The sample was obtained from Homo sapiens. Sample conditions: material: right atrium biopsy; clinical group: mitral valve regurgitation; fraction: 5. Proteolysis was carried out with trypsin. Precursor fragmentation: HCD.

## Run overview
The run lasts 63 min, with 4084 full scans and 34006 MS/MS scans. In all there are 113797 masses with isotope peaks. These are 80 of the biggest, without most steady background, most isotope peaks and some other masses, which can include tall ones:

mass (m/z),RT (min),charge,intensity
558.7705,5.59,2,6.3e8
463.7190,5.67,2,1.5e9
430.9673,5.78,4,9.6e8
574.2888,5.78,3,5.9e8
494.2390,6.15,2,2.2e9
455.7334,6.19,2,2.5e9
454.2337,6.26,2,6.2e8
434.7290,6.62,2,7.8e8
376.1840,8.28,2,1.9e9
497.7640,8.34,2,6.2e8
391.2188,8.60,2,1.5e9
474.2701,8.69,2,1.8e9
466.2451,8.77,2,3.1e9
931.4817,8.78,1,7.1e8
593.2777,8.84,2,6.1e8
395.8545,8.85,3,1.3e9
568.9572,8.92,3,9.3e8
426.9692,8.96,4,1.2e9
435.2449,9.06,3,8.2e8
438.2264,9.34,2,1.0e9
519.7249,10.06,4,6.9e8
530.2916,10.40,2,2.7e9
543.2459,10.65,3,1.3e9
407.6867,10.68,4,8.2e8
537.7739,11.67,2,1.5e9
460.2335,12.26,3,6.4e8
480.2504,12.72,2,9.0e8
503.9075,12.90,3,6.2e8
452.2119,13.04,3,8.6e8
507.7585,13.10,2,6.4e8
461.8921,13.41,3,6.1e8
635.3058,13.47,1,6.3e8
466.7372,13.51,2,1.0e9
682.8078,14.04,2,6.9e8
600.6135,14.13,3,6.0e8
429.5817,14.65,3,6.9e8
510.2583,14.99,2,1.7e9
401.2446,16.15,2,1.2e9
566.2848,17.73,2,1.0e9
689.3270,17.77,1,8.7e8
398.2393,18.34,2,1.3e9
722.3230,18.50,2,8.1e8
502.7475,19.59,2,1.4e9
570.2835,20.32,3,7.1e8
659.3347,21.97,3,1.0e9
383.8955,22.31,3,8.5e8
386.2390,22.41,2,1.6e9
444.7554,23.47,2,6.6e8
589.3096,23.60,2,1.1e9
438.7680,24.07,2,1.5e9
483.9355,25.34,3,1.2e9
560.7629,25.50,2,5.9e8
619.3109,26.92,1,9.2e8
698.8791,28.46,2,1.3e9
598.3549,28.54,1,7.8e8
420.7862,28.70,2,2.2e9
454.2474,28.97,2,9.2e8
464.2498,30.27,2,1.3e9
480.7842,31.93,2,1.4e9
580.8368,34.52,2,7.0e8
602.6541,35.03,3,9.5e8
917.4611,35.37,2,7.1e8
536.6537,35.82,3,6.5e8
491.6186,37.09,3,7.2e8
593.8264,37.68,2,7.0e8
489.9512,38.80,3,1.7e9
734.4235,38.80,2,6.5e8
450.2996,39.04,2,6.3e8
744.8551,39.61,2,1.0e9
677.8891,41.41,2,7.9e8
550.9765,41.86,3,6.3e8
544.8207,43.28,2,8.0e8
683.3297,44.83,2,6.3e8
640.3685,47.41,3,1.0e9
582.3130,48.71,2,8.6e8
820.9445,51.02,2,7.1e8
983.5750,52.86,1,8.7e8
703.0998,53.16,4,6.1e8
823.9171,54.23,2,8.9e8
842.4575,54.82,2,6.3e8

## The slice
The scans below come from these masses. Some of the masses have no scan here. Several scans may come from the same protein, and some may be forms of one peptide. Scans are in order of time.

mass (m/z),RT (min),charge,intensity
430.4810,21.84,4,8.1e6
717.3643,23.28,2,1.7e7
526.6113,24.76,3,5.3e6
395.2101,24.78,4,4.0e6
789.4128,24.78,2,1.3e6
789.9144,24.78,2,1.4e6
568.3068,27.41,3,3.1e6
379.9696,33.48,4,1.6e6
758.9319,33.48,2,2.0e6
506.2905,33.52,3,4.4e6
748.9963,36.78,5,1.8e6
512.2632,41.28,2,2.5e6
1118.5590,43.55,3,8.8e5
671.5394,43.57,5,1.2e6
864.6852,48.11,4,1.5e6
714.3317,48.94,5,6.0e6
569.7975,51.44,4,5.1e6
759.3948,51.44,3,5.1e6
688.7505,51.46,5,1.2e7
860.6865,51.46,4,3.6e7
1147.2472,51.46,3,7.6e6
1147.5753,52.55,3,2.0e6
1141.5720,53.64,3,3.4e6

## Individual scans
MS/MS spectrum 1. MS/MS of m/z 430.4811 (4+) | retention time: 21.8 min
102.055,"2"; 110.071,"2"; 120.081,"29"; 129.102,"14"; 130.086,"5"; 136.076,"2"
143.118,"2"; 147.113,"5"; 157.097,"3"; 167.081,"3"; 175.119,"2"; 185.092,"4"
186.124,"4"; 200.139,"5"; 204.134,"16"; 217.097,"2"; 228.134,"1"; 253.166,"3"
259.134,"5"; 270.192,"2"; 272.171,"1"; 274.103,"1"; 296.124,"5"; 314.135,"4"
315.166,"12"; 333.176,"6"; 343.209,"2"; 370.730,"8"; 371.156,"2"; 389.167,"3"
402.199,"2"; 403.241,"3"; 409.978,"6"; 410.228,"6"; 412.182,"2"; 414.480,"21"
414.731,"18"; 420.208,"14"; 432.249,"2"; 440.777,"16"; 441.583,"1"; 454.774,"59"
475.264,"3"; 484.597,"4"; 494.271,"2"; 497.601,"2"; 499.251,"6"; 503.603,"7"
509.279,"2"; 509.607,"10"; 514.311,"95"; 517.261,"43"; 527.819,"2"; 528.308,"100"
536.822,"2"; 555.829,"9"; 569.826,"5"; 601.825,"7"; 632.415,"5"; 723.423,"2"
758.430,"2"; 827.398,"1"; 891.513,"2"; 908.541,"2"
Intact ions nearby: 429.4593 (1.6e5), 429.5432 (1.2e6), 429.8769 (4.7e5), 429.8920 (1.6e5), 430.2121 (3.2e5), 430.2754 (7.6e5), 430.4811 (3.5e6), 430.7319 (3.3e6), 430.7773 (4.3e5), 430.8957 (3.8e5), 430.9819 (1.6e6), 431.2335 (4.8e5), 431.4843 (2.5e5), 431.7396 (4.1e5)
Fragment annotation: 147.113 -> y1 | 204.134 -> y2 | 333.176 -> y3 | 420.208 -> y4 | 517.261 -> y5 | 259.134 -> y5++ | 270.192 -> b2 | 370.730 -> b6++ | 908.541 -> b8 | 454.774 -> b8++ | 528.308 -> b9++ | 601.825 -> b10++ | 129.102 -> y1-H2O | 130.086 -> y1-NH3 | 186.124 -> y2-H2O | 315.166 -> y3-H2O | 402.199 -> y4-H2O | 499.251 -> y5-H2O | 253.166 -> b2-NH3 | 723.423 -> b6-NH3 | 891.513 -> b8-NH3 | 414.480 -> parent-CH4SO++++ | 157.097 -> int PS-CO | 167.081 -> int PS-H2O | 185.092 -> int PS | 274.103 -> int SEG | 296.124 -> int PSE-H2O | 314.135 -> int PSE | 371.156 -> int PSEG | 102.055 -> imm(E) | 120.081 -> imm(F) | 414.731 -> parent-CH4SO++++ 13C
Likeliest peptide: LRISNRPAFM[+15.9949]PSEGK [tentative] / LRLSNRPAFM[+15.9949]PSEGK [tentative]

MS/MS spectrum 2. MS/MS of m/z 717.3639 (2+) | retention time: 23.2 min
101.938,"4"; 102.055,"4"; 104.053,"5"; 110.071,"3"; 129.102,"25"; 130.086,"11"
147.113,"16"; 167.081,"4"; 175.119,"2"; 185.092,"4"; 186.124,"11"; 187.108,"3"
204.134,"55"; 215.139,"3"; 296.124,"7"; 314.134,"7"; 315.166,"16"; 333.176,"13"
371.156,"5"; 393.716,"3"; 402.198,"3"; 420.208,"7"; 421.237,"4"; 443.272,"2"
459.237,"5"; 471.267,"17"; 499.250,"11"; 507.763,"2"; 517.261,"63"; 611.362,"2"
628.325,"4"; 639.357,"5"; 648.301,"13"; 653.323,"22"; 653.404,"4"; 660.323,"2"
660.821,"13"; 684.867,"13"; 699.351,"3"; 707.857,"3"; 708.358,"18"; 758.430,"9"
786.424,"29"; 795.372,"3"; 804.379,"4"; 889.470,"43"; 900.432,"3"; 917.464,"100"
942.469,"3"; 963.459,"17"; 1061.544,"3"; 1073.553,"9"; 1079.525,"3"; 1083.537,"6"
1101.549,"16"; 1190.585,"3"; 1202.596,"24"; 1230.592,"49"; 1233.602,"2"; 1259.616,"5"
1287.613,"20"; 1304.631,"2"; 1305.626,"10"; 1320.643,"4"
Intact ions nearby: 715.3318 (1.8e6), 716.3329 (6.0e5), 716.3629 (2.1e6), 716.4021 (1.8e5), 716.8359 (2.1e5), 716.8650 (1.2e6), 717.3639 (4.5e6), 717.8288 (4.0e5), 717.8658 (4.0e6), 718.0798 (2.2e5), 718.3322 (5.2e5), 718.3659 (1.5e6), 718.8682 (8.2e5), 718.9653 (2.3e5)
Fragment annotation: 147.113 -> y1 | 204.134 -> y2 | 333.176 -> y3 | 420.208 -> y4 | 517.261 -> y5 | 648.301 -> y6 | 795.372 -> y7 | 963.459 -> y9 | 1233.602 -> y11 | 1320.643 -> y12 | 660.821 -> y12++ | 315.166 -> b3 | 471.267 -> b4 | 639.357 -> b6 | 786.424 -> b7 | 393.716 -> b7++ | 917.464 -> b8 | 459.237 -> b8++ | 507.763 -> b9++ | 1101.549 -> b10 | 1230.592 -> b11 | 1287.613 -> b12 | 129.102 -> y1-H2O | 130.086 -> y1-NH3 | 186.124 -> y2-H2O | 187.108 -> y2-NH3 | 402.198 -> y4-H2O | 499.250 -> y5-H2O | 900.432 -> b8-NH3 | 1083.537 -> b10-H2O | 443.272 -> a4 | 611.362 -> a6 | 758.430 -> a7 | 889.470 -> a8 | 1073.553 -> a10 | 1202.596 -> a11 | 1259.616 -> a12 | 708.358 -> parent-H2O++ | 167.081 -> int PS-H2O | 185.092 -> int PS | 296.124 -> int PSE-H2O | 314.134 -> int PSE | 371.156 -> int PSEG | 102.055 -> imm(E) | 104.053 -> imm(M)
Likeliest peptide: ISNRPAFMPSEGK [tentative] / LSNRPAFMPSEGK [tentative]

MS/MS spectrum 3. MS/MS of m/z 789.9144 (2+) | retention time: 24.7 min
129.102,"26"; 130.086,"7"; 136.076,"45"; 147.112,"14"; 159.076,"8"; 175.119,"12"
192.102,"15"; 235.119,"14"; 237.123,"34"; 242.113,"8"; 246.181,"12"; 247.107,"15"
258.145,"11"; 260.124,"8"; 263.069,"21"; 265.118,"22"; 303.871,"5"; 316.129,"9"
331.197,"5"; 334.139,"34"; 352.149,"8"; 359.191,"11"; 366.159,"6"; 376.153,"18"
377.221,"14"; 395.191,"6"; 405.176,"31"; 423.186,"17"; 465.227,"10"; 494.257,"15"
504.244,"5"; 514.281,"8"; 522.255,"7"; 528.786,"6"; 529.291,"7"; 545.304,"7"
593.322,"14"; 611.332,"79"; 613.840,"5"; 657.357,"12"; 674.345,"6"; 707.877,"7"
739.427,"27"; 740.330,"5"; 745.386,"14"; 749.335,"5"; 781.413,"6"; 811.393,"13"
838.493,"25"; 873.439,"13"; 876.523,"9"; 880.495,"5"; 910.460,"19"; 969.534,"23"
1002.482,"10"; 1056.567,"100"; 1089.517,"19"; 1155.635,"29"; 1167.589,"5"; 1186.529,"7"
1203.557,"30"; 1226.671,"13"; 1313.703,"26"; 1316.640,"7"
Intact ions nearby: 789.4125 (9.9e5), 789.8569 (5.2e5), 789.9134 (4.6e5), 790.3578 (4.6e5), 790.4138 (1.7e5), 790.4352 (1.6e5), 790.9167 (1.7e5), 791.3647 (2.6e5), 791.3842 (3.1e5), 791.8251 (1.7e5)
Fragment annotation: 147.112 -> y1 | 246.181 -> y2 | 377.221 -> y3 | 514.281 -> y4 | 611.332 -> y5 | 739.427 -> y6 | 838.493 -> y7 | 969.534 -> y8 | 1056.567 -> y9 | 528.786 -> y9++ | 1155.635 -> y10 | 1226.671 -> y11 | 613.840 -> y11++ | 1313.703 -> y12 | 657.357 -> y12++ | 707.877 -> y13++ | 265.118 -> b2 | 352.149 -> b3 | 423.186 -> b4 | 522.255 -> b5 | 740.330 -> b7 | 129.102 -> y1-H2O | 130.086 -> y1-NH3 | 247.107 -> b2-H2O | 334.139 -> b3-H2O | 405.176 -> b4-H2O | 504.244 -> b5-H2O | 237.123 -> a2 | 395.191 -> a4 | 494.257 -> a5 | 159.076 -> int SA | 235.119 -> int PH | 242.113 -> int TSA-H2O | 258.145 -> int SAV | 260.124 -> int TSA | 359.191 -> int TSAV | 366.159 -> int PHM | 465.227 -> int PHMV | 136.076 -> imm(Y) | 529.291 -> y9++ 13C
Likeliest peptide: YTSAVSMVKPHMVK selected as M+1 [confident]

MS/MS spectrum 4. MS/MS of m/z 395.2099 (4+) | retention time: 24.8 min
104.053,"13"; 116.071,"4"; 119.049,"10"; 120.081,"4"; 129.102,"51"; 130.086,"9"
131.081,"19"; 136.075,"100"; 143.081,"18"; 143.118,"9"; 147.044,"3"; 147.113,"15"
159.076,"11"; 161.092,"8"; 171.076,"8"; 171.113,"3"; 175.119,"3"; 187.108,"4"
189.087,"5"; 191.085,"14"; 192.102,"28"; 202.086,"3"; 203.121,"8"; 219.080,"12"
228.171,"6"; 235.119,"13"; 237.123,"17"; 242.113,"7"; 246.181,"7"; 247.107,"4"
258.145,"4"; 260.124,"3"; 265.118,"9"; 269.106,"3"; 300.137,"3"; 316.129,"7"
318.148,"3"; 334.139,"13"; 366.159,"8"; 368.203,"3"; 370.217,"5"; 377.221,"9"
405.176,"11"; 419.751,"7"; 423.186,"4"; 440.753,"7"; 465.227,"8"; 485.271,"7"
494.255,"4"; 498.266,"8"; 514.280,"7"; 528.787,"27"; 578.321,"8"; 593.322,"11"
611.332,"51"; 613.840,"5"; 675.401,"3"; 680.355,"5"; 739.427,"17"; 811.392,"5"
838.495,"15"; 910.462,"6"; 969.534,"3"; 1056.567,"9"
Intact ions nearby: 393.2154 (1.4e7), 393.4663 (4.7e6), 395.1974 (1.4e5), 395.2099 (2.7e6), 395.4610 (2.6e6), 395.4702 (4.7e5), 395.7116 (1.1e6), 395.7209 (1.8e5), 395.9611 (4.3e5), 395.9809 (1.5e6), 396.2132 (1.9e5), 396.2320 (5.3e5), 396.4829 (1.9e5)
Fragment annotation: 147.113 -> y1 | 246.181 -> y2 | 377.221 -> y3 | 514.280 -> y4 | 611.332 -> y5 | 739.427 -> y6 | 370.217 -> y6++ | 838.495 -> y7 | 419.751 -> y7++ | 969.534 -> y8 | 485.271 -> y8++ | 1056.567 -> y9 | 528.787 -> y9++ | 578.321 -> y10++ | 613.840 -> y11++ | 265.118 -> b2 | 423.186 -> b4 | 129.102 -> y1-H2O | 130.086 -> y1-NH3 | 228.171 -> y2-H2O | 247.107 -> b2-H2O | 334.139 -> b3-H2O | 405.176 -> b4-H2O | 237.123 -> a2 | 131.081 -> int SA-CO | 143.118 -> int AV-CO | 159.076 -> int SA | 161.092 -> int TS-CO | 171.076 -> int TS-H2O | 171.113 -> int AV | 187.108 -> int VS | 189.087 -> int TS | 191.085 -> int SM-CO | 219.080 -> int SM | 235.119 -> int PH | 242.113 -> int TSA-H2O | 258.145 -> int SAV | 260.124 -> int TSA | 269.106 -> int HM | 300.137 -> int VSM-H2O | 318.148 -> int VSM | 366.159 -> int PHM | 465.227 -> int PHMV | 494.255 -> int KPHM | 104.053 -> imm(M) | 136.075 -> imm(Y)
Likeliest peptide: YTSAVSMVKPHMVK [confident]

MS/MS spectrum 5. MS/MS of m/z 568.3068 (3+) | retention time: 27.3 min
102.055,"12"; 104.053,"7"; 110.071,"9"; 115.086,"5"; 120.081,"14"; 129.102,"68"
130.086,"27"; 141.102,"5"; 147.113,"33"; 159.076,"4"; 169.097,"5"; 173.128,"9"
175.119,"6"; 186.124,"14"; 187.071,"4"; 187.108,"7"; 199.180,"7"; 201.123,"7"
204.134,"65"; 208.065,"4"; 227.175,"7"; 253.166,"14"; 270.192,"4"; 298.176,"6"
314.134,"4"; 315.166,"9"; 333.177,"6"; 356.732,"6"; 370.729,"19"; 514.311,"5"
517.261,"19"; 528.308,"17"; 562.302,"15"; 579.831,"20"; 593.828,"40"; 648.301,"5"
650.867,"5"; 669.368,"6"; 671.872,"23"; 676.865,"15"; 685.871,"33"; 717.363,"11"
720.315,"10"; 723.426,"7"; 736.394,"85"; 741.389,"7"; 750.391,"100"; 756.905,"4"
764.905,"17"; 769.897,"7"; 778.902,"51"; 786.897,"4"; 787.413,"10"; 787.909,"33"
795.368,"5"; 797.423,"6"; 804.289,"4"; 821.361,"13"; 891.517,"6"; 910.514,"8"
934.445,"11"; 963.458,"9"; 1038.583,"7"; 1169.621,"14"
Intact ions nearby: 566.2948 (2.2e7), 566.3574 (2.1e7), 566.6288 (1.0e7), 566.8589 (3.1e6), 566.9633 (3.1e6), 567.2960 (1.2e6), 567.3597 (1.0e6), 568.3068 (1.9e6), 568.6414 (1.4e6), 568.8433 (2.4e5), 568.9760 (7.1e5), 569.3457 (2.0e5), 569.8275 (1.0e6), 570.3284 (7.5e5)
Fragment annotation: 147.113 -> y1 | 204.134 -> y2 | 333.177 -> y3 | 517.261 -> y5 | 648.301 -> y6 | 795.368 -> y7 | 963.458 -> y9 | 717.363 -> y13++ | 270.192 -> b2 | 370.729 -> b6++ | 528.308 -> b9++ | 593.828 -> b10++ | 685.871 -> b12++ | 750.391 -> b13++ | 778.902 -> b14++ | 129.102 -> y1-H2O | 130.086 -> y1-NH3 | 186.124 -> y2-H2O | 187.108 -> y2-NH3 | 315.166 -> y3-H2O | 786.897 -> y14-NH3++ | 253.166 -> b2-NH3 | 723.426 -> b6-NH3 | 891.517 -> b8-NH3 | 1038.583 -> b9-NH3 | 1169.621 -> b10-NH3 | 676.865 -> b12-H2O++ | 741.389 -> b13-H2O++ | 769.897 -> b14-H2O++ | 562.302 -> parent-H2O+++ | 141.102 -> int PA-CO | 159.076 -> int EG-CO | 169.097 -> int PA | 173.128 -> int IS-CO | 187.071 -> int EG | 201.123 -> int IS | 314.134 -> int PSE | 102.055 -> imm(E) | 104.053 -> imm(M) | 120.081 -> imm(F)
Likeliest peptide: LRISNRPAFMPSEGK [tentative] / LRLSNRPAFMPSEGK [tentative]

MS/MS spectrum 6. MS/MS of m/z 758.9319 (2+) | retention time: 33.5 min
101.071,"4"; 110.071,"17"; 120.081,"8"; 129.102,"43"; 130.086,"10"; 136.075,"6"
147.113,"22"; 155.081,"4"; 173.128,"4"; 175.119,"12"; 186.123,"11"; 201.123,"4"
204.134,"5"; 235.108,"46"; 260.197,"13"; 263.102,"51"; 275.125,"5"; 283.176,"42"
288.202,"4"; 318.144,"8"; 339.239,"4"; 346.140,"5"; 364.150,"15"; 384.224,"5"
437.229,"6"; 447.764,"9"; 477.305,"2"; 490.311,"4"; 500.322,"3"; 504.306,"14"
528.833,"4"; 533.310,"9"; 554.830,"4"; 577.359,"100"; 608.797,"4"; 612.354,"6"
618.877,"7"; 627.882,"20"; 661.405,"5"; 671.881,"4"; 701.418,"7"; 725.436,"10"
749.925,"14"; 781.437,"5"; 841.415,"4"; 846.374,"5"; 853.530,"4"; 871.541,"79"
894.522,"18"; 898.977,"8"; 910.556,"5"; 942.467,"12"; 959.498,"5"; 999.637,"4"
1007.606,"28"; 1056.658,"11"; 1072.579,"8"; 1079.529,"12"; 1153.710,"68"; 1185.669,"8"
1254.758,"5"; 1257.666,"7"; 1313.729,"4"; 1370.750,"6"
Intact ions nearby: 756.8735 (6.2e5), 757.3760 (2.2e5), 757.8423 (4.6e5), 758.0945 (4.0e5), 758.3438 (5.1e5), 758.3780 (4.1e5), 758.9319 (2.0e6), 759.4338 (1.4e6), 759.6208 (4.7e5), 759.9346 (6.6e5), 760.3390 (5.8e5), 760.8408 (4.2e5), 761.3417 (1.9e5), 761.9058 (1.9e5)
Fragment annotation: 147.113 -> y1 | 260.197 -> y2 | 533.310 -> y4 | 661.405 -> y5 | 871.541 -> y7 | 999.637 -> y8 | 500.322 -> y8++ | 1056.658 -> y9 | 528.833 -> y9++ | 1153.710 -> y10 | 577.359 -> y10++ | 1254.758 -> y11 | 627.882 -> y11++ | 701.418 -> y12++ | 263.102 -> b2 | 364.150 -> b3 | 1257.666 -> b11 | 1370.750 -> b12 | 129.102 -> y1-H2O | 130.086 -> y1-NH3 | 618.877 -> y11-H2O++ | 346.140 -> b3-H2O | 235.108 -> a2 | 749.925 -> parent-H2O++ | 155.081 -> int PG | 186.123 -> int GK | 283.176 -> int PGK | 339.239 -> int KPL | 384.224 -> int TPGK | 612.354 -> int PLKC[+57.0215]I | 725.436 -> int PLKC[+57.0215]II | 120.081 -> imm(F)
Likeliest peptide: DFTPGKPLKC[+57.0215]IIK [confident]

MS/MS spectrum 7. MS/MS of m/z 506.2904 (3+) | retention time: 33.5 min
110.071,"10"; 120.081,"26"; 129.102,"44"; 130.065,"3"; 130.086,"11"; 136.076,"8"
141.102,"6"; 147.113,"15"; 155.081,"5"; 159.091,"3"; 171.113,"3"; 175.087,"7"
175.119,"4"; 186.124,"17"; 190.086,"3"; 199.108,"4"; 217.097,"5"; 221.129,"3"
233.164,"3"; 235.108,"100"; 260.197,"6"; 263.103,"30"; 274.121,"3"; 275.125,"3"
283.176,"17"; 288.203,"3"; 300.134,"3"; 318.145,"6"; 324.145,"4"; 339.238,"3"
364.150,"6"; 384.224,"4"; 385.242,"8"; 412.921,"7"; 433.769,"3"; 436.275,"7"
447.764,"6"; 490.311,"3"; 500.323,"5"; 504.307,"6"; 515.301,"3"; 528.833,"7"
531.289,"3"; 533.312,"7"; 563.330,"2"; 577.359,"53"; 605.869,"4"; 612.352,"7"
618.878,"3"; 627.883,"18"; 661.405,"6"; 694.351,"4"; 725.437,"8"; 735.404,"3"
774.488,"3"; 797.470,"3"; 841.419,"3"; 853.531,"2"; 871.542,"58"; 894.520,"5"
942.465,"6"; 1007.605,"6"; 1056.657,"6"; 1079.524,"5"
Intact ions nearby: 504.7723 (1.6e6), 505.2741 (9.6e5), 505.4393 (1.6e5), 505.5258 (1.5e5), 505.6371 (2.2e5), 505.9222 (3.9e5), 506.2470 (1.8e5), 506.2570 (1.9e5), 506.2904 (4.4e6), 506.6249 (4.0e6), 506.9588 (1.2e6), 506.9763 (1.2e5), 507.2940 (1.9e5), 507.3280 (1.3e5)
The same neutral mass as scan 6, in a different charge state and at about the same time. Recurring here: that scan's y4, y5, y7, y8++, y9, y9++, y10++ and y11++.
Fragment annotation: 147.113 -> y1 | 260.197 -> y2 | 533.312 -> y4 | 661.405 -> y5 | 774.488 -> y6 | 871.542 -> y7 | 436.275 -> y7++ | 500.323 -> y8++ | 1056.657 -> y9 | 528.833 -> y9++ | 577.359 -> y10++ | 385.242 -> y10+++ | 627.883 -> y11++ | 263.103 -> b2 | 364.150 -> b3 | 129.102 -> y1-H2O | 130.086 -> y1-NH3 | 515.301 -> y4-H2O | 618.878 -> y11-H2O++ | 235.108 -> a2 | 155.081 -> int PG | 171.113 -> int TP-CO | 186.124 -> int GK | 199.108 -> int TP | 274.121 -> int C[+57.0215]I | 283.176 -> int PGK | 339.238 -> int KPL | 384.224 -> int TPGK | 612.352 -> int PLKC[+57.0215]I | 725.437 -> int PLKC[+57.0215]II | 120.081 -> imm(F)
Likeliest peptide: DFTPGKPLKC[+57.0215]IIK [confident]

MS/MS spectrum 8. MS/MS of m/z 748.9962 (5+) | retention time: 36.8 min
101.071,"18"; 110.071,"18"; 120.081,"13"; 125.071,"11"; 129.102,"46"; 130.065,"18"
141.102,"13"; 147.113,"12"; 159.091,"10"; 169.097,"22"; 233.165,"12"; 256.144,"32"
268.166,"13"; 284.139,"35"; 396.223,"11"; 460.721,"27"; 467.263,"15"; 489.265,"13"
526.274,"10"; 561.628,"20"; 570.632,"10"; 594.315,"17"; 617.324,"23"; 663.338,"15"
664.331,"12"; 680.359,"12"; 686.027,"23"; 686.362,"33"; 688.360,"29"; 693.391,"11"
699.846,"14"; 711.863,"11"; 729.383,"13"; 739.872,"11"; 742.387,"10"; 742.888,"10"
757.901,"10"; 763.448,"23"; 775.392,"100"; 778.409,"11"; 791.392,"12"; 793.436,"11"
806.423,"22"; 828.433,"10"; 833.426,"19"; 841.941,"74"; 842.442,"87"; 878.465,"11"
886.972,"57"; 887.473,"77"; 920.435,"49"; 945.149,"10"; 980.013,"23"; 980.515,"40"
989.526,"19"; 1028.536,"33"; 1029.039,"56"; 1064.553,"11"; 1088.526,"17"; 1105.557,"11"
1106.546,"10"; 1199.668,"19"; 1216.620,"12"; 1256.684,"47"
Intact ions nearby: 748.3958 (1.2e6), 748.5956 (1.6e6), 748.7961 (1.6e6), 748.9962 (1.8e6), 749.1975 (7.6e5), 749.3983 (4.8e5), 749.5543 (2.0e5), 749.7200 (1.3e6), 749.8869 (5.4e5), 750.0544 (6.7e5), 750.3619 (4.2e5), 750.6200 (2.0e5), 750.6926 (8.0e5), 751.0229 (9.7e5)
Fragment annotation: 147.113 -> y1 | 489.265 -> y4 | 617.324 -> y5 | 688.360 -> y6 | 775.392 -> y7 | 989.526 -> y9 | 1199.668 -> y11 | 1256.684 -> y12 | 886.972 -> y17++ | 980.013 -> y18++ | 1028.536 -> y19++ | 686.027 -> y19+++ | 526.274 -> b4 | 663.338 -> b5 | 791.392 -> b6 | 920.435 -> b7 | 460.721 -> b7++ | 1088.526 -> b9 | 1216.620 -> b10 | 742.387 -> b13++ | 806.423 -> b14++ | 841.941 -> b15++ | 561.628 -> b15+++ | 129.102 -> y1-H2O | 878.465 -> y17-NH3++ | 833.426 -> b15-NH3++ | 233.165 -> a2 | 141.102 -> int PA-CO | 169.097 -> int PA | 256.144 -> int PW-CO | 268.166 -> int PAV | 284.139 -> int PW | 396.223 -> int PAVQ | 467.263 -> int PAVQA | 101.071 -> imm(Q) | 110.071 -> imm(H) | 120.081 -> imm(F) | 159.091 -> imm(W) | 686.362 -> y19+++ 13C | 742.888 -> b13++ 13C | 842.442 -> b15++ 13C | 887.473 -> y17++ 13C | 980.515 -> y18++ 13C | 1029.039 -> y19++ 13C
Likeliest peptide: LFHQHQEPAKPAVQAPWSTAEKGPLTISAQENVK selected as M+3 [confident]

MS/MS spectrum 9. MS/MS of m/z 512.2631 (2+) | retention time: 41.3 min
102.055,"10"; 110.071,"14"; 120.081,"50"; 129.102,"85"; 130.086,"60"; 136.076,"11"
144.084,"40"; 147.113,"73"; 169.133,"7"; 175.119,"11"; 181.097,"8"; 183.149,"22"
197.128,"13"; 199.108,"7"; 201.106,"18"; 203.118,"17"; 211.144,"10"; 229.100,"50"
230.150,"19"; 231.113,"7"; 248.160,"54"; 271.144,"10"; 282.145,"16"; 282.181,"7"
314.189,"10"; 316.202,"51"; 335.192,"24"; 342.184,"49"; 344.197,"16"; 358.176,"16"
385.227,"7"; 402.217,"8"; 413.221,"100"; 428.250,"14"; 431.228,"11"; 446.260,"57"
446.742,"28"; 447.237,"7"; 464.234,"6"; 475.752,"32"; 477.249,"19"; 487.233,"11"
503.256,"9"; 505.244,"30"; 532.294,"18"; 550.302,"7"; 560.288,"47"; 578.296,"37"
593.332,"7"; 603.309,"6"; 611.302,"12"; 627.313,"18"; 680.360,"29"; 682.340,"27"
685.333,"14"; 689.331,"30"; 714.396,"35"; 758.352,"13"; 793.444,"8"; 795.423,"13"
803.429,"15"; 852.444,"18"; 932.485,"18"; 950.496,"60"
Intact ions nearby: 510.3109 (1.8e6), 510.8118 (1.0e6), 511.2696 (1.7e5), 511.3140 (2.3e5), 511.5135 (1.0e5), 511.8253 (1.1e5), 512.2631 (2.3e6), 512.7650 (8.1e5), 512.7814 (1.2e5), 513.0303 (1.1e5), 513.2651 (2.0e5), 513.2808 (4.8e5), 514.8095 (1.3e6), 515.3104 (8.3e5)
Fragment annotation: no ion series assigned
Likeliest peptide: unidentified

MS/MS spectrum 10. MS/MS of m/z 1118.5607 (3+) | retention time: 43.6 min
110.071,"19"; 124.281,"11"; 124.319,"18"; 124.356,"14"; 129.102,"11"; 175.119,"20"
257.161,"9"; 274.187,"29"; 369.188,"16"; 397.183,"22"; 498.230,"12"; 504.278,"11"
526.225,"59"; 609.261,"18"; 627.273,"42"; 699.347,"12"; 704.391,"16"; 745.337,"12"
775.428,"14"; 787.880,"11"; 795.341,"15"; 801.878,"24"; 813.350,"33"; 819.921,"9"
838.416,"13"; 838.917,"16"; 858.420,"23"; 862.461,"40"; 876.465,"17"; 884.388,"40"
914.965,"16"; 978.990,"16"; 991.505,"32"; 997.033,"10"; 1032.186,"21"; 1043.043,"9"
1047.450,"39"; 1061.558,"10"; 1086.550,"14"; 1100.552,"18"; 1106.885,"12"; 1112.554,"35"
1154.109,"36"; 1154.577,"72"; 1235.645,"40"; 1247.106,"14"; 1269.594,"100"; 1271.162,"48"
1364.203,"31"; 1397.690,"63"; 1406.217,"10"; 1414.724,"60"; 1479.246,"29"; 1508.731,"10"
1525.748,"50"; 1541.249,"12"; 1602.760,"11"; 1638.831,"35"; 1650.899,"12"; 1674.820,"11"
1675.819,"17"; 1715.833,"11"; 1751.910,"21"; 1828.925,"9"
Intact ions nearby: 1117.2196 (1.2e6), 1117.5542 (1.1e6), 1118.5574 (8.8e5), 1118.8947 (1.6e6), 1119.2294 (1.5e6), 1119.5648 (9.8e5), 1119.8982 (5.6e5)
Fragment annotation: 175.119 -> y1 | 274.187 -> y2 | 504.278 -> y4 | 704.391 -> y6 | 775.428 -> y7 | 862.461 -> y8 | 991.505 -> y9 | 1154.577 -> y10 | 1269.594 -> y11 | 1397.690 -> y12 | 699.347 -> y12++ | 1525.748 -> y13 | 1638.831 -> y14 | 819.921 -> y14++ | 1751.910 -> y15 | 876.465 -> y15++ | 997.033 -> y17++ | 1061.558 -> y18++ | 1154.109 -> y20++ | 1235.645 -> y21++ | 1271.162 -> y22++ | 1364.203 -> y23++ | 1414.724 -> y24++ | 1479.246 -> y25++ | 1032.186 -> y26+++ | 397.183 -> b4 | 526.225 -> b5 | 627.273 -> b6 | 813.350 -> b7 | 884.388 -> b8 | 1047.450 -> b9 | 745.337 -> b13++ | 1602.760 -> b14 | 801.878 -> b14++ | 1715.833 -> b15 | 858.420 -> b15++ | 1828.925 -> b16 | 914.965 -> b16++ | 978.990 -> b17++ | 1043.043 -> b18++ | 1100.552 -> b19++ | 257.161 -> y2-NH3 | 1508.731 -> y13-NH3 | 1406.217 -> y24-NH3++ | 609.261 -> b6-H2O | 795.341 -> b7-H2O | 369.188 -> a4 | 498.230 -> a5 | 1112.554 -> parent-H2O+++ | 110.071 -> imm(H)
Likeliest peptide: ASTHETWAYGKEQILLQKDYESASLTEVR [confident]

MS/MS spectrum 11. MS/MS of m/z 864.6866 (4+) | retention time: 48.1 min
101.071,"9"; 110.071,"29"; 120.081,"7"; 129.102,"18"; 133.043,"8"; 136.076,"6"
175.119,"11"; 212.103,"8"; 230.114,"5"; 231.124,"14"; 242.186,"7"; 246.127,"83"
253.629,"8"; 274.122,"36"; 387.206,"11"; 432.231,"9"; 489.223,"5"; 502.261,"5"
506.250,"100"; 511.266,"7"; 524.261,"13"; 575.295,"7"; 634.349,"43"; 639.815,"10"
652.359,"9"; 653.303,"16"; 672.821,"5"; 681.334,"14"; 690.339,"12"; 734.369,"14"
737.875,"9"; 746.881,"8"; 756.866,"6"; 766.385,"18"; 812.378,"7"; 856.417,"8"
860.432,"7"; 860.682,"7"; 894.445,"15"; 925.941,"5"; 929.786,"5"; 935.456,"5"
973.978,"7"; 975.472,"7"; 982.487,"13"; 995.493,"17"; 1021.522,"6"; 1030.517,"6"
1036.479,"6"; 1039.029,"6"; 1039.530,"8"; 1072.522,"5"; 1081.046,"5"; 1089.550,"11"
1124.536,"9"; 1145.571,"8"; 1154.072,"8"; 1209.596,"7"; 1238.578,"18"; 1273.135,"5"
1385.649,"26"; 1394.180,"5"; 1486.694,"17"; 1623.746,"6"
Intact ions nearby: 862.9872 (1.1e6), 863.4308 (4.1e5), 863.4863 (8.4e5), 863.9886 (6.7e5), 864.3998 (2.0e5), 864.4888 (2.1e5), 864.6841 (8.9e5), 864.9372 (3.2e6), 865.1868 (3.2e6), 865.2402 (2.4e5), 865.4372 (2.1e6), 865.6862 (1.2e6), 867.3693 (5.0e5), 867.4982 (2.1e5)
Fragment annotation: 175.119 -> y1 | 524.261 -> y3 | 653.303 -> y4 | 766.385 -> y5 | 894.445 -> y6 | 995.493 -> y7 | 1124.536 -> y8 | 1238.578 -> y9 | 1385.649 -> y10 | 1486.694 -> y11 | 1623.746 -> y12 | 812.378 -> y12++ | 925.941 -> y14++ | 982.487 -> y15++ | 1039.029 -> y16++ | 1089.550 -> y17++ | 1154.072 -> y18++ | 935.456 -> y23+++ | 274.122 -> b2 | 387.206 -> b3 | 652.359 -> b5 | 432.231 -> b7++ | 1021.522 -> b9 | 511.266 -> b9++ | 575.295 -> b10++ | 639.815 -> b11++ | 690.339 -> b12++ | 746.881 -> b13++ | 506.250 -> y3-H2O | 973.978 -> y15-NH3++ | 1030.517 -> y16-NH3++ | 1081.046 -> y17-NH3++ | 1209.596 -> y19-NH3++ | 1394.180 -> y23-NH3++ | 634.349 -> b5-H2O | 502.261 -> b9-H2O++ | 681.334 -> b12-H2O++ | 737.875 -> b13-H2O++ | 1273.135 -> b22-NH3++ | 133.043 -> a1 | 246.127 -> a2 | 860.432 -> parent-NH3++++ | 212.103 -> int PN | 230.114 -> int TQ | 242.186 -> int IK | 101.071 -> imm(Q) | 110.071 -> imm(H) | 120.081 -> imm(F) | 860.682 -> parent-NH3++++ 13C | 1039.530 -> y16++ 13C
Likeliest peptide: C[+57.0215]IIKHPNGTQETILLNHTFNETQIEW[+15.9949]FR [leaning]

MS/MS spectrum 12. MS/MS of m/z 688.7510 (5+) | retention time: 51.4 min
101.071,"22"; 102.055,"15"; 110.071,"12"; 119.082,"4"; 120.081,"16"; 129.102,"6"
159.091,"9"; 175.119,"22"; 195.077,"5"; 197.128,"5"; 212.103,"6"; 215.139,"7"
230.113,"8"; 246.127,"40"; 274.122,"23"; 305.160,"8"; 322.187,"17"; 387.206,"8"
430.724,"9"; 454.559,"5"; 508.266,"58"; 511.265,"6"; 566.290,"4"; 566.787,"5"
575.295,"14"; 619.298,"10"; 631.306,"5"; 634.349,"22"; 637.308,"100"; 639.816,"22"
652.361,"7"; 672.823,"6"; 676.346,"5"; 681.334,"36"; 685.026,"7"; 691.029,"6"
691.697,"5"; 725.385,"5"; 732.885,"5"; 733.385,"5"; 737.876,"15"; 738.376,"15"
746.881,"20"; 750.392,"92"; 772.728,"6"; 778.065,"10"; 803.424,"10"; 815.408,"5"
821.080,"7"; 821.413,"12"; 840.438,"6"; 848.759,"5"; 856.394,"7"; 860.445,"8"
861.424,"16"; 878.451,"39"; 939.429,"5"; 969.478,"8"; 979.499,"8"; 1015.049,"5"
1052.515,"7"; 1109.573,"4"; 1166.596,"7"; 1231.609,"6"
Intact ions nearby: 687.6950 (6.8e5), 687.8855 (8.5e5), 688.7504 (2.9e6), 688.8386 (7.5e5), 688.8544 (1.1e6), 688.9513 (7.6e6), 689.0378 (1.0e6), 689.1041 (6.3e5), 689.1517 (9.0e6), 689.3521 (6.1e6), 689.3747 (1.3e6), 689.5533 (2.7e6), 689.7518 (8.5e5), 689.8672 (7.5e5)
Fragment annotation: 175.119 -> y1 | 322.187 -> y2 | 508.266 -> y3 | 637.308 -> y4 | 750.392 -> y5 | 878.451 -> y6 | 979.499 -> y7 | 274.122 -> b2 | 387.206 -> b3 | 652.361 -> b5 | 511.265 -> b9++ | 575.295 -> b10++ | 639.816 -> b11++ | 746.881 -> b13++ | 803.424 -> b14++ | 691.029 -> b18+++ | 1109.573 -> b19++ | 1166.596 -> b20++ | 778.065 -> b20+++ | 821.080 -> b21+++ | 305.160 -> y2-NH3 | 619.298 -> y4-H2O | 860.445 -> y6-H2O | 861.424 -> y6-NH3 | 430.724 -> y6-H2O++ | 634.349 -> b5-H2O | 566.290 -> b10-H2O++ | 566.787 -> b10-NH3++ | 631.306 -> b11-NH3++ | 681.334 -> b12-H2O++ | 737.876 -> b13-H2O++ | 246.127 -> a2 | 197.128 -> int TI-H2O | 212.103 -> int PN | 215.139 -> int TI | 230.113 -> int TQ | 101.071 -> imm(Q) | 102.055 -> imm(E) | 110.071 -> imm(H) | 120.081 -> imm(F) | 159.091 -> imm(W) | 738.376 -> b13-H2O++ 13C | 821.413 -> b21+++ 13C
Likeliest peptide: C[+57.0215]IIKHPNGTQETILLNHTFNETQIEWFR [confident]

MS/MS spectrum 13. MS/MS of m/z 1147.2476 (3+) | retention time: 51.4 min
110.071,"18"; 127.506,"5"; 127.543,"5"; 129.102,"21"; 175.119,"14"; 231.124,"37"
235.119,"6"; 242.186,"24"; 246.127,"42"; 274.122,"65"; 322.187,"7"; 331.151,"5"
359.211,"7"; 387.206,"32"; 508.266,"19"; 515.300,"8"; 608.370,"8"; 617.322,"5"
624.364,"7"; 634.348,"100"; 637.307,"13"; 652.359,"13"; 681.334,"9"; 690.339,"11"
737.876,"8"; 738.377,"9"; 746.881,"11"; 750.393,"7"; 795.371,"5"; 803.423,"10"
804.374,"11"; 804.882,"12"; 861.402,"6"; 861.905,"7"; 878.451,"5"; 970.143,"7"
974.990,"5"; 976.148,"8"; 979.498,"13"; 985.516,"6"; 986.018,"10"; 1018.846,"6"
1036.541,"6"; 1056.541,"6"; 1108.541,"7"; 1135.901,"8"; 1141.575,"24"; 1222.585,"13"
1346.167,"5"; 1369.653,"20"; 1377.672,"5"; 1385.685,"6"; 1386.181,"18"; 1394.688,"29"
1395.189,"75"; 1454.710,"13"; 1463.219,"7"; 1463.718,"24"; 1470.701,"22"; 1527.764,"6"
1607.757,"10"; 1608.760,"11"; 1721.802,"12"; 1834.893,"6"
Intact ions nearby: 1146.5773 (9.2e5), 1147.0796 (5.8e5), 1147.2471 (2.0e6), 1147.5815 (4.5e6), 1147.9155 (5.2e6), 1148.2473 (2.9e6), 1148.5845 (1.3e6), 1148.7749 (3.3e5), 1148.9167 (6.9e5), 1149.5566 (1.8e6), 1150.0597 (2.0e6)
Same neutral mass as scan 12, in a different charge state and at about the same time. Shared peaks include scan 12's b14++, y1, y2, y3, y4, y5, y6 and y7.
Fragment annotation: 175.119 -> y1 | 322.187 -> y2 | 508.266 -> y3 | 637.307 -> y4 | 750.393 -> y5 | 878.451 -> y6 | 979.498 -> y7 | 1108.541 -> y8 | 1222.585 -> y9 | 1369.653 -> y10 | 1470.701 -> y11 | 1607.757 -> y12 | 1721.802 -> y13 | 861.402 -> y13++ | 1834.893 -> y14 | 1346.167 -> y22++ | 1394.688 -> y23++ | 1463.219 -> y24++ | 274.122 -> b2 | 387.206 -> b3 | 515.300 -> b4 | 652.359 -> b5 | 690.339 -> b12++ | 746.881 -> b13++ | 803.423 -> b14++ | 985.516 -> b17++ | 795.371 -> y12-H2O++ | 1385.685 -> y23-H2O++ | 1386.181 -> y23-NH3++ | 1454.710 -> y24-NH3++ | 634.348 -> b5-H2O | 681.334 -> b12-H2O++ | 737.876 -> b13-H2O++ | 246.127 -> a2 | 359.211 -> a3 | 624.364 -> a5 | 1141.575 -> parent-NH3+++ | 235.119 -> int HP | 242.186 -> int IK | 110.071 -> imm(H) | 738.377 -> b13-H2O++ 13C | 861.905 -> y13++ 13C | 986.018 -> b17++ 13C | 1395.189 -> y23++ 13C | 1463.718 -> y24++ 13C | 1608.760 -> y12 13C
Likeliest peptide: C[+57.0215]IIKHPNGTQETILLNHTFNETQIEWFR [confident]

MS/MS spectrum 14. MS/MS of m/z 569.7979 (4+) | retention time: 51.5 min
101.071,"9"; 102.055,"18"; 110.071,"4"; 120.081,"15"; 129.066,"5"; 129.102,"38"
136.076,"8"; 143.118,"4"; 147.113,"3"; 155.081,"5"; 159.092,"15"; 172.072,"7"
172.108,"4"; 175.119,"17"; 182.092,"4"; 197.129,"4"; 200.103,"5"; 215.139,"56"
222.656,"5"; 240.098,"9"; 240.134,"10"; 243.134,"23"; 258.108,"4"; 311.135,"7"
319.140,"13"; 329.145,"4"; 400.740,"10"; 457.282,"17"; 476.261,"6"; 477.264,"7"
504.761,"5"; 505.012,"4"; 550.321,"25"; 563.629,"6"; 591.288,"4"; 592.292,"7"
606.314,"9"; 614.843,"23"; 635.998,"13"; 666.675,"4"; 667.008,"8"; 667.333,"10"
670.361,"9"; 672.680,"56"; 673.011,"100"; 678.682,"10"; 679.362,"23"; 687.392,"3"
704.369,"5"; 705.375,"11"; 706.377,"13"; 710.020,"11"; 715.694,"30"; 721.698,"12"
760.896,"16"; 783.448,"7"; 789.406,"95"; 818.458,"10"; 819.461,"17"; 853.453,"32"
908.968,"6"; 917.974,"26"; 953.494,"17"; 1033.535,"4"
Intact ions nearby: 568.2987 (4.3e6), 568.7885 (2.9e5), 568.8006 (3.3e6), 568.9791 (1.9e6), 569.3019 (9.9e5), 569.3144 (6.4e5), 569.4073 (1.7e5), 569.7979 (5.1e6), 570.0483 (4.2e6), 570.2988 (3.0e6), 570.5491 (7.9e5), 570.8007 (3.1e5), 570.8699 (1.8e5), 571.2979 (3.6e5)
Fragment annotation: 175.119 -> y1 | 222.656 -> y3++ | 687.392 -> y5 | 400.740 -> y6++ | 457.282 -> y7++ | 550.321 -> y8++ | 614.843 -> y9++ | 679.362 -> y10++ | 760.896 -> y11++ | 789.406 -> y12++ | 853.453 -> y13++ | 917.974 -> y14++ | 953.494 -> y15++ | 635.998 -> y15+++ | 678.682 -> y16+++ | 721.698 -> y17+++ | 243.134 -> b2 | 670.361 -> y5-NH3 | 783.448 -> y6-NH3 | 908.968 -> y14-H2O++ | 215.139 -> a2 | 172.108 -> int QA-CO | 200.103 -> int QA | 240.098 -> int EQ-H2O | 258.108 -> int EQ | 311.135 -> int EQA-H2O | 329.145 -> int EQA | 101.071 -> imm(Q) | 102.055 -> imm(E) | 136.076 -> imm(Y) | 159.092 -> imm(W)
Likeliest peptide: LEQAEKGYEEWLLNEIRR [confident]

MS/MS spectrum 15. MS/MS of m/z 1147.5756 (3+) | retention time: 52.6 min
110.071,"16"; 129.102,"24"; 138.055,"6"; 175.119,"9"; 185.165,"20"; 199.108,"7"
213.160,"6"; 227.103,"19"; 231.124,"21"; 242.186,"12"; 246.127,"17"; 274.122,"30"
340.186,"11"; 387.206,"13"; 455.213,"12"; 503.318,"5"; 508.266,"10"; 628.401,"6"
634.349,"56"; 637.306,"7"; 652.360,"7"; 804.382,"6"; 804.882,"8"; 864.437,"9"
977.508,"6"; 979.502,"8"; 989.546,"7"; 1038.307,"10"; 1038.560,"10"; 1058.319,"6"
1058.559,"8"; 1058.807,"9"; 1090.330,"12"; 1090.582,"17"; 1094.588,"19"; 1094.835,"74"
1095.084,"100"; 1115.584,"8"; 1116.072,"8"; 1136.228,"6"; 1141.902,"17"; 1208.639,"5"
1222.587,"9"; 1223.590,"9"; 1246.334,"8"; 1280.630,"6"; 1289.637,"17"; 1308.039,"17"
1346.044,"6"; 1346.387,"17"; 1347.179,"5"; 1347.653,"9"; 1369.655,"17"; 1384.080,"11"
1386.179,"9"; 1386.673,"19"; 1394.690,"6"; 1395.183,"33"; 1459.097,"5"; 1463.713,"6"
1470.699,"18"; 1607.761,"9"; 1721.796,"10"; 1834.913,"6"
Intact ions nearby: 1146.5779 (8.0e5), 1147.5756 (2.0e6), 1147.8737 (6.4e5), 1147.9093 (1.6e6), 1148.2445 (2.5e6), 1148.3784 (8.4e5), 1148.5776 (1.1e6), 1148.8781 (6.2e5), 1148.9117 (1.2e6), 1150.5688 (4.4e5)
Relative to scan 13, the neutral mass is about 0.98 Da heavier. Shared peaks include that scan's y3, y4, y7, y9, y10, y11, y12 and y13. Shifted by that mass, divided by the ion's charge: that scan's y23++ to 1395.183, y24++ to 1463.713.
Fragment annotation: 175.119 -> y1 | 508.266 -> y3 | 637.306 -> y4 | 979.502 -> y7 | 1222.587 -> y9 | 1369.655 -> y10 | 1470.699 -> y11 | 1607.761 -> y12 | 804.382 -> y12++ | 1721.796 -> y13 | 1395.183 -> y23++ | 1463.713 -> y24++ | 274.122 -> b2 | 387.206 -> b3 | 652.360 -> b5 | 864.437 -> b7 | 1280.630 -> y21-NH3++ | 1386.179 -> y23-H2O++ | 1386.673 -> y23-NH3++ | 634.349 -> b5-H2O | 246.127 -> a2 | 1141.902 -> parent-NH3+++ | 110.071 -> imm(H) | 804.882 -> y12++ 13C | 1223.590 -> y9 13C
Likeliest peptide: C[+57.0215]IIKHPN[+0.9840]GTQETILLNHTFNETQIEWFR [leaning] / C[+57.0215]IIKHPNGTQ[+0.9840]ETILLNHTFNETQIEWFR [doubtful]

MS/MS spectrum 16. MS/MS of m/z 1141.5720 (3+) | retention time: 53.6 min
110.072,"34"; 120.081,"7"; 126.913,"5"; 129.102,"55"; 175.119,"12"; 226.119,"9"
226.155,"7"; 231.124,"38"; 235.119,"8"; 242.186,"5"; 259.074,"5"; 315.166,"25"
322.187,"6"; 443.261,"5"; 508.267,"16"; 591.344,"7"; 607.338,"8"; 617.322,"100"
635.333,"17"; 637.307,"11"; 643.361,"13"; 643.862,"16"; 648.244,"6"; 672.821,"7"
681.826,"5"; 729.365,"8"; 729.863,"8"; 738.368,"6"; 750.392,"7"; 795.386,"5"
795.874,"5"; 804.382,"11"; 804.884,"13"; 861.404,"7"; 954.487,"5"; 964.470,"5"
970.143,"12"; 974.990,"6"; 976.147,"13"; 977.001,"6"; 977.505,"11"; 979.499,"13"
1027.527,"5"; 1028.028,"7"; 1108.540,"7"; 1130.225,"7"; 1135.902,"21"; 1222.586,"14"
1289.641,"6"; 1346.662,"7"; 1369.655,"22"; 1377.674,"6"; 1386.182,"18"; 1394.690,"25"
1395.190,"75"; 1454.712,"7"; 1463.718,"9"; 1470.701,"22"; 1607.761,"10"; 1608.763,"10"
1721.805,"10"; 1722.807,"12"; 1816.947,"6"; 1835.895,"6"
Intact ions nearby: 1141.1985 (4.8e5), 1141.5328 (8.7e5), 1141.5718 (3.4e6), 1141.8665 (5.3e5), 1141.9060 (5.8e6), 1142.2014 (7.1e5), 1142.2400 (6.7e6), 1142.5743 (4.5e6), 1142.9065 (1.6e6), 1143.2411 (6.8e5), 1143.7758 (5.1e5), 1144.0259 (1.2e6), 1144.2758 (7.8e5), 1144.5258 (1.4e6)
Relative to scan 12, this peptide measures about 17.02 Da lighter. Recurring here: scan 12's y1, y2, y3, y4, y5 and y7. Moved by the same mass, divided by the ion's charge: scan 12's b5 to 635.333, b13++ to 738.368.
Fragment annotation: 175.119 -> y1 | 322.187 -> y2 | 508.267 -> y3 | 637.307 -> y4 | 750.392 -> y5 | 979.499 -> y7 | 1108.540 -> y8 | 1222.586 -> y9 | 1369.655 -> y10 | 1470.701 -> y11 | 1607.761 -> y12 | 804.382 -> y12++ | 1721.805 -> y13 | 861.404 -> y13++ | 1394.690 -> y23++ | 635.333 -> b5 | 681.826 -> b12++ | 738.368 -> b13++ | 977.001 -> b17++ | 1027.527 -> b18++ | 795.386 -> y12-H2O++ | 795.874 -> y12-NH3++ | 1386.182 -> y23-NH3++ | 1454.712 -> y24-NH3++ | 617.322 -> b5-H2O | 672.821 -> b12-H2O++ | 729.365 -> b13-H2O++ | 607.338 -> a5 | 1135.902 -> parent-NH3+++ | 235.119 -> int HP | 242.186 -> int IK | 110.072 -> imm(H) | 120.081 -> imm(F) | 729.863 -> b13-H2O++ 13C | 804.884 -> y12++ 13C | 977.505 -> b17++ 13C | 1028.028 -> b18++ 13C | 1395.190 -> y23++ 13C | 1608.763 -> y12 13C | 1722.807 -> y13 13C
Likeliest peptide: C[+39.9949]IIKHPNGTQETILLNHTFNETQIEWFR [leaning]

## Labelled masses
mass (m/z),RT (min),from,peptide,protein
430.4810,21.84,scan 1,LRISNRPAFM[+15.9949]PSEGK (I or L uncertain),ACTN2 (or a close relative)
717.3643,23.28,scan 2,ISNRPAFMPSEGK (I or L uncertain),ACTN2 (or a close relative)
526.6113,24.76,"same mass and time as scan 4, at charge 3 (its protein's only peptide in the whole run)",YTSAVSMVKPHMVK,COQ10A (rests on one peptide)
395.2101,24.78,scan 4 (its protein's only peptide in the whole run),YTSAVSMVKPHMVK,COQ10A (rests on one peptide)
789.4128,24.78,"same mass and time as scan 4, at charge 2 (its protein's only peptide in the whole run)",YTSAVSMVKPHMVK,COQ10A (rests on one peptide)
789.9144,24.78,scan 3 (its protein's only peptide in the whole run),YTSAVSMVKPHMVK selected as M+1,COQ10A (rests on one peptide)
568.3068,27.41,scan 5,LRISNRPAFMPSEGK (I or L uncertain),ACTN2 (or a close relative)
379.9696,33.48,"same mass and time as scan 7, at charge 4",DFTPGKPLKC[+57.0215]IIK,ACO2
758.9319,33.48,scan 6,DFTPGKPLKC[+57.0215]IIK,ACO2
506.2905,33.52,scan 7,DFTPGKPLKC[+57.0215]IIK,ACO2
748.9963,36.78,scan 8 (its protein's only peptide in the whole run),LFHQHQEPAKPAVQAPWSTAEKGPLTISAQENVK selected as M+3,ITSN1 (rests on one peptide)
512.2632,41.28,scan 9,unassigned,-
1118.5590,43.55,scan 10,ASTHETWAYGKEQILLQKDYESASLTEVR,ACTN2
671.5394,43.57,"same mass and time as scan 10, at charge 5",ASTHETWAYGKEQILLQKDYESASLTEVR,ACTN2
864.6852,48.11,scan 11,C[+57.0215]IIKHPNGTQETILLNHTFNETQIEW[+15.9949]FR (uncertain),"ACO2, if the peptide is right"
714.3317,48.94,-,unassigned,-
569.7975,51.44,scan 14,LEQAEKGYEEWLLNEIRR,ACTN2 (or a close relative)
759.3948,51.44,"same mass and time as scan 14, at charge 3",LEQAEKGYEEWLLNEIRR,ACTN2 (or a close relative)
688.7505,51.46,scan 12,C[+57.0215]IIKHPNGTQETILLNHTFNETQIEWFR,ACO2
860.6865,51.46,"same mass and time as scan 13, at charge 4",C[+57.0215]IIKHPNGTQETILLNHTFNETQIEWFR,ACO2
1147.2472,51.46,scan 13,C[+57.0215]IIKHPNGTQETILLNHTFNETQIEWFR,ACO2
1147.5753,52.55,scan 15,C[+57.0215]IIKHPN[+0.9840]GTQETILLNHTFNETQIEWFR (site uncertain),ACO2
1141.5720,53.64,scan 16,C[+39.9949]IIKHPNGTQETILLNHTFNETQIEWFR (uncertain),"ACO2, if the peptide is right"

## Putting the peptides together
- Scans 1, 2, 5, 10 and 14: 4 peptides of Alpha-actinin-2 (ACTN2, P35609). These scans cover residues 352-366, 378-395 and 410-438 of its 894 residues. 3 of the peptides could also come from a close relative.
- Scans 6, 7, 12, 13 and 15: 2 peptides of Aconitate hydratase, mitochondrial (ACO2, Q99798). These scans cover residues 731-767 of its 780 residues. Scans 11 and 16 may belong here too.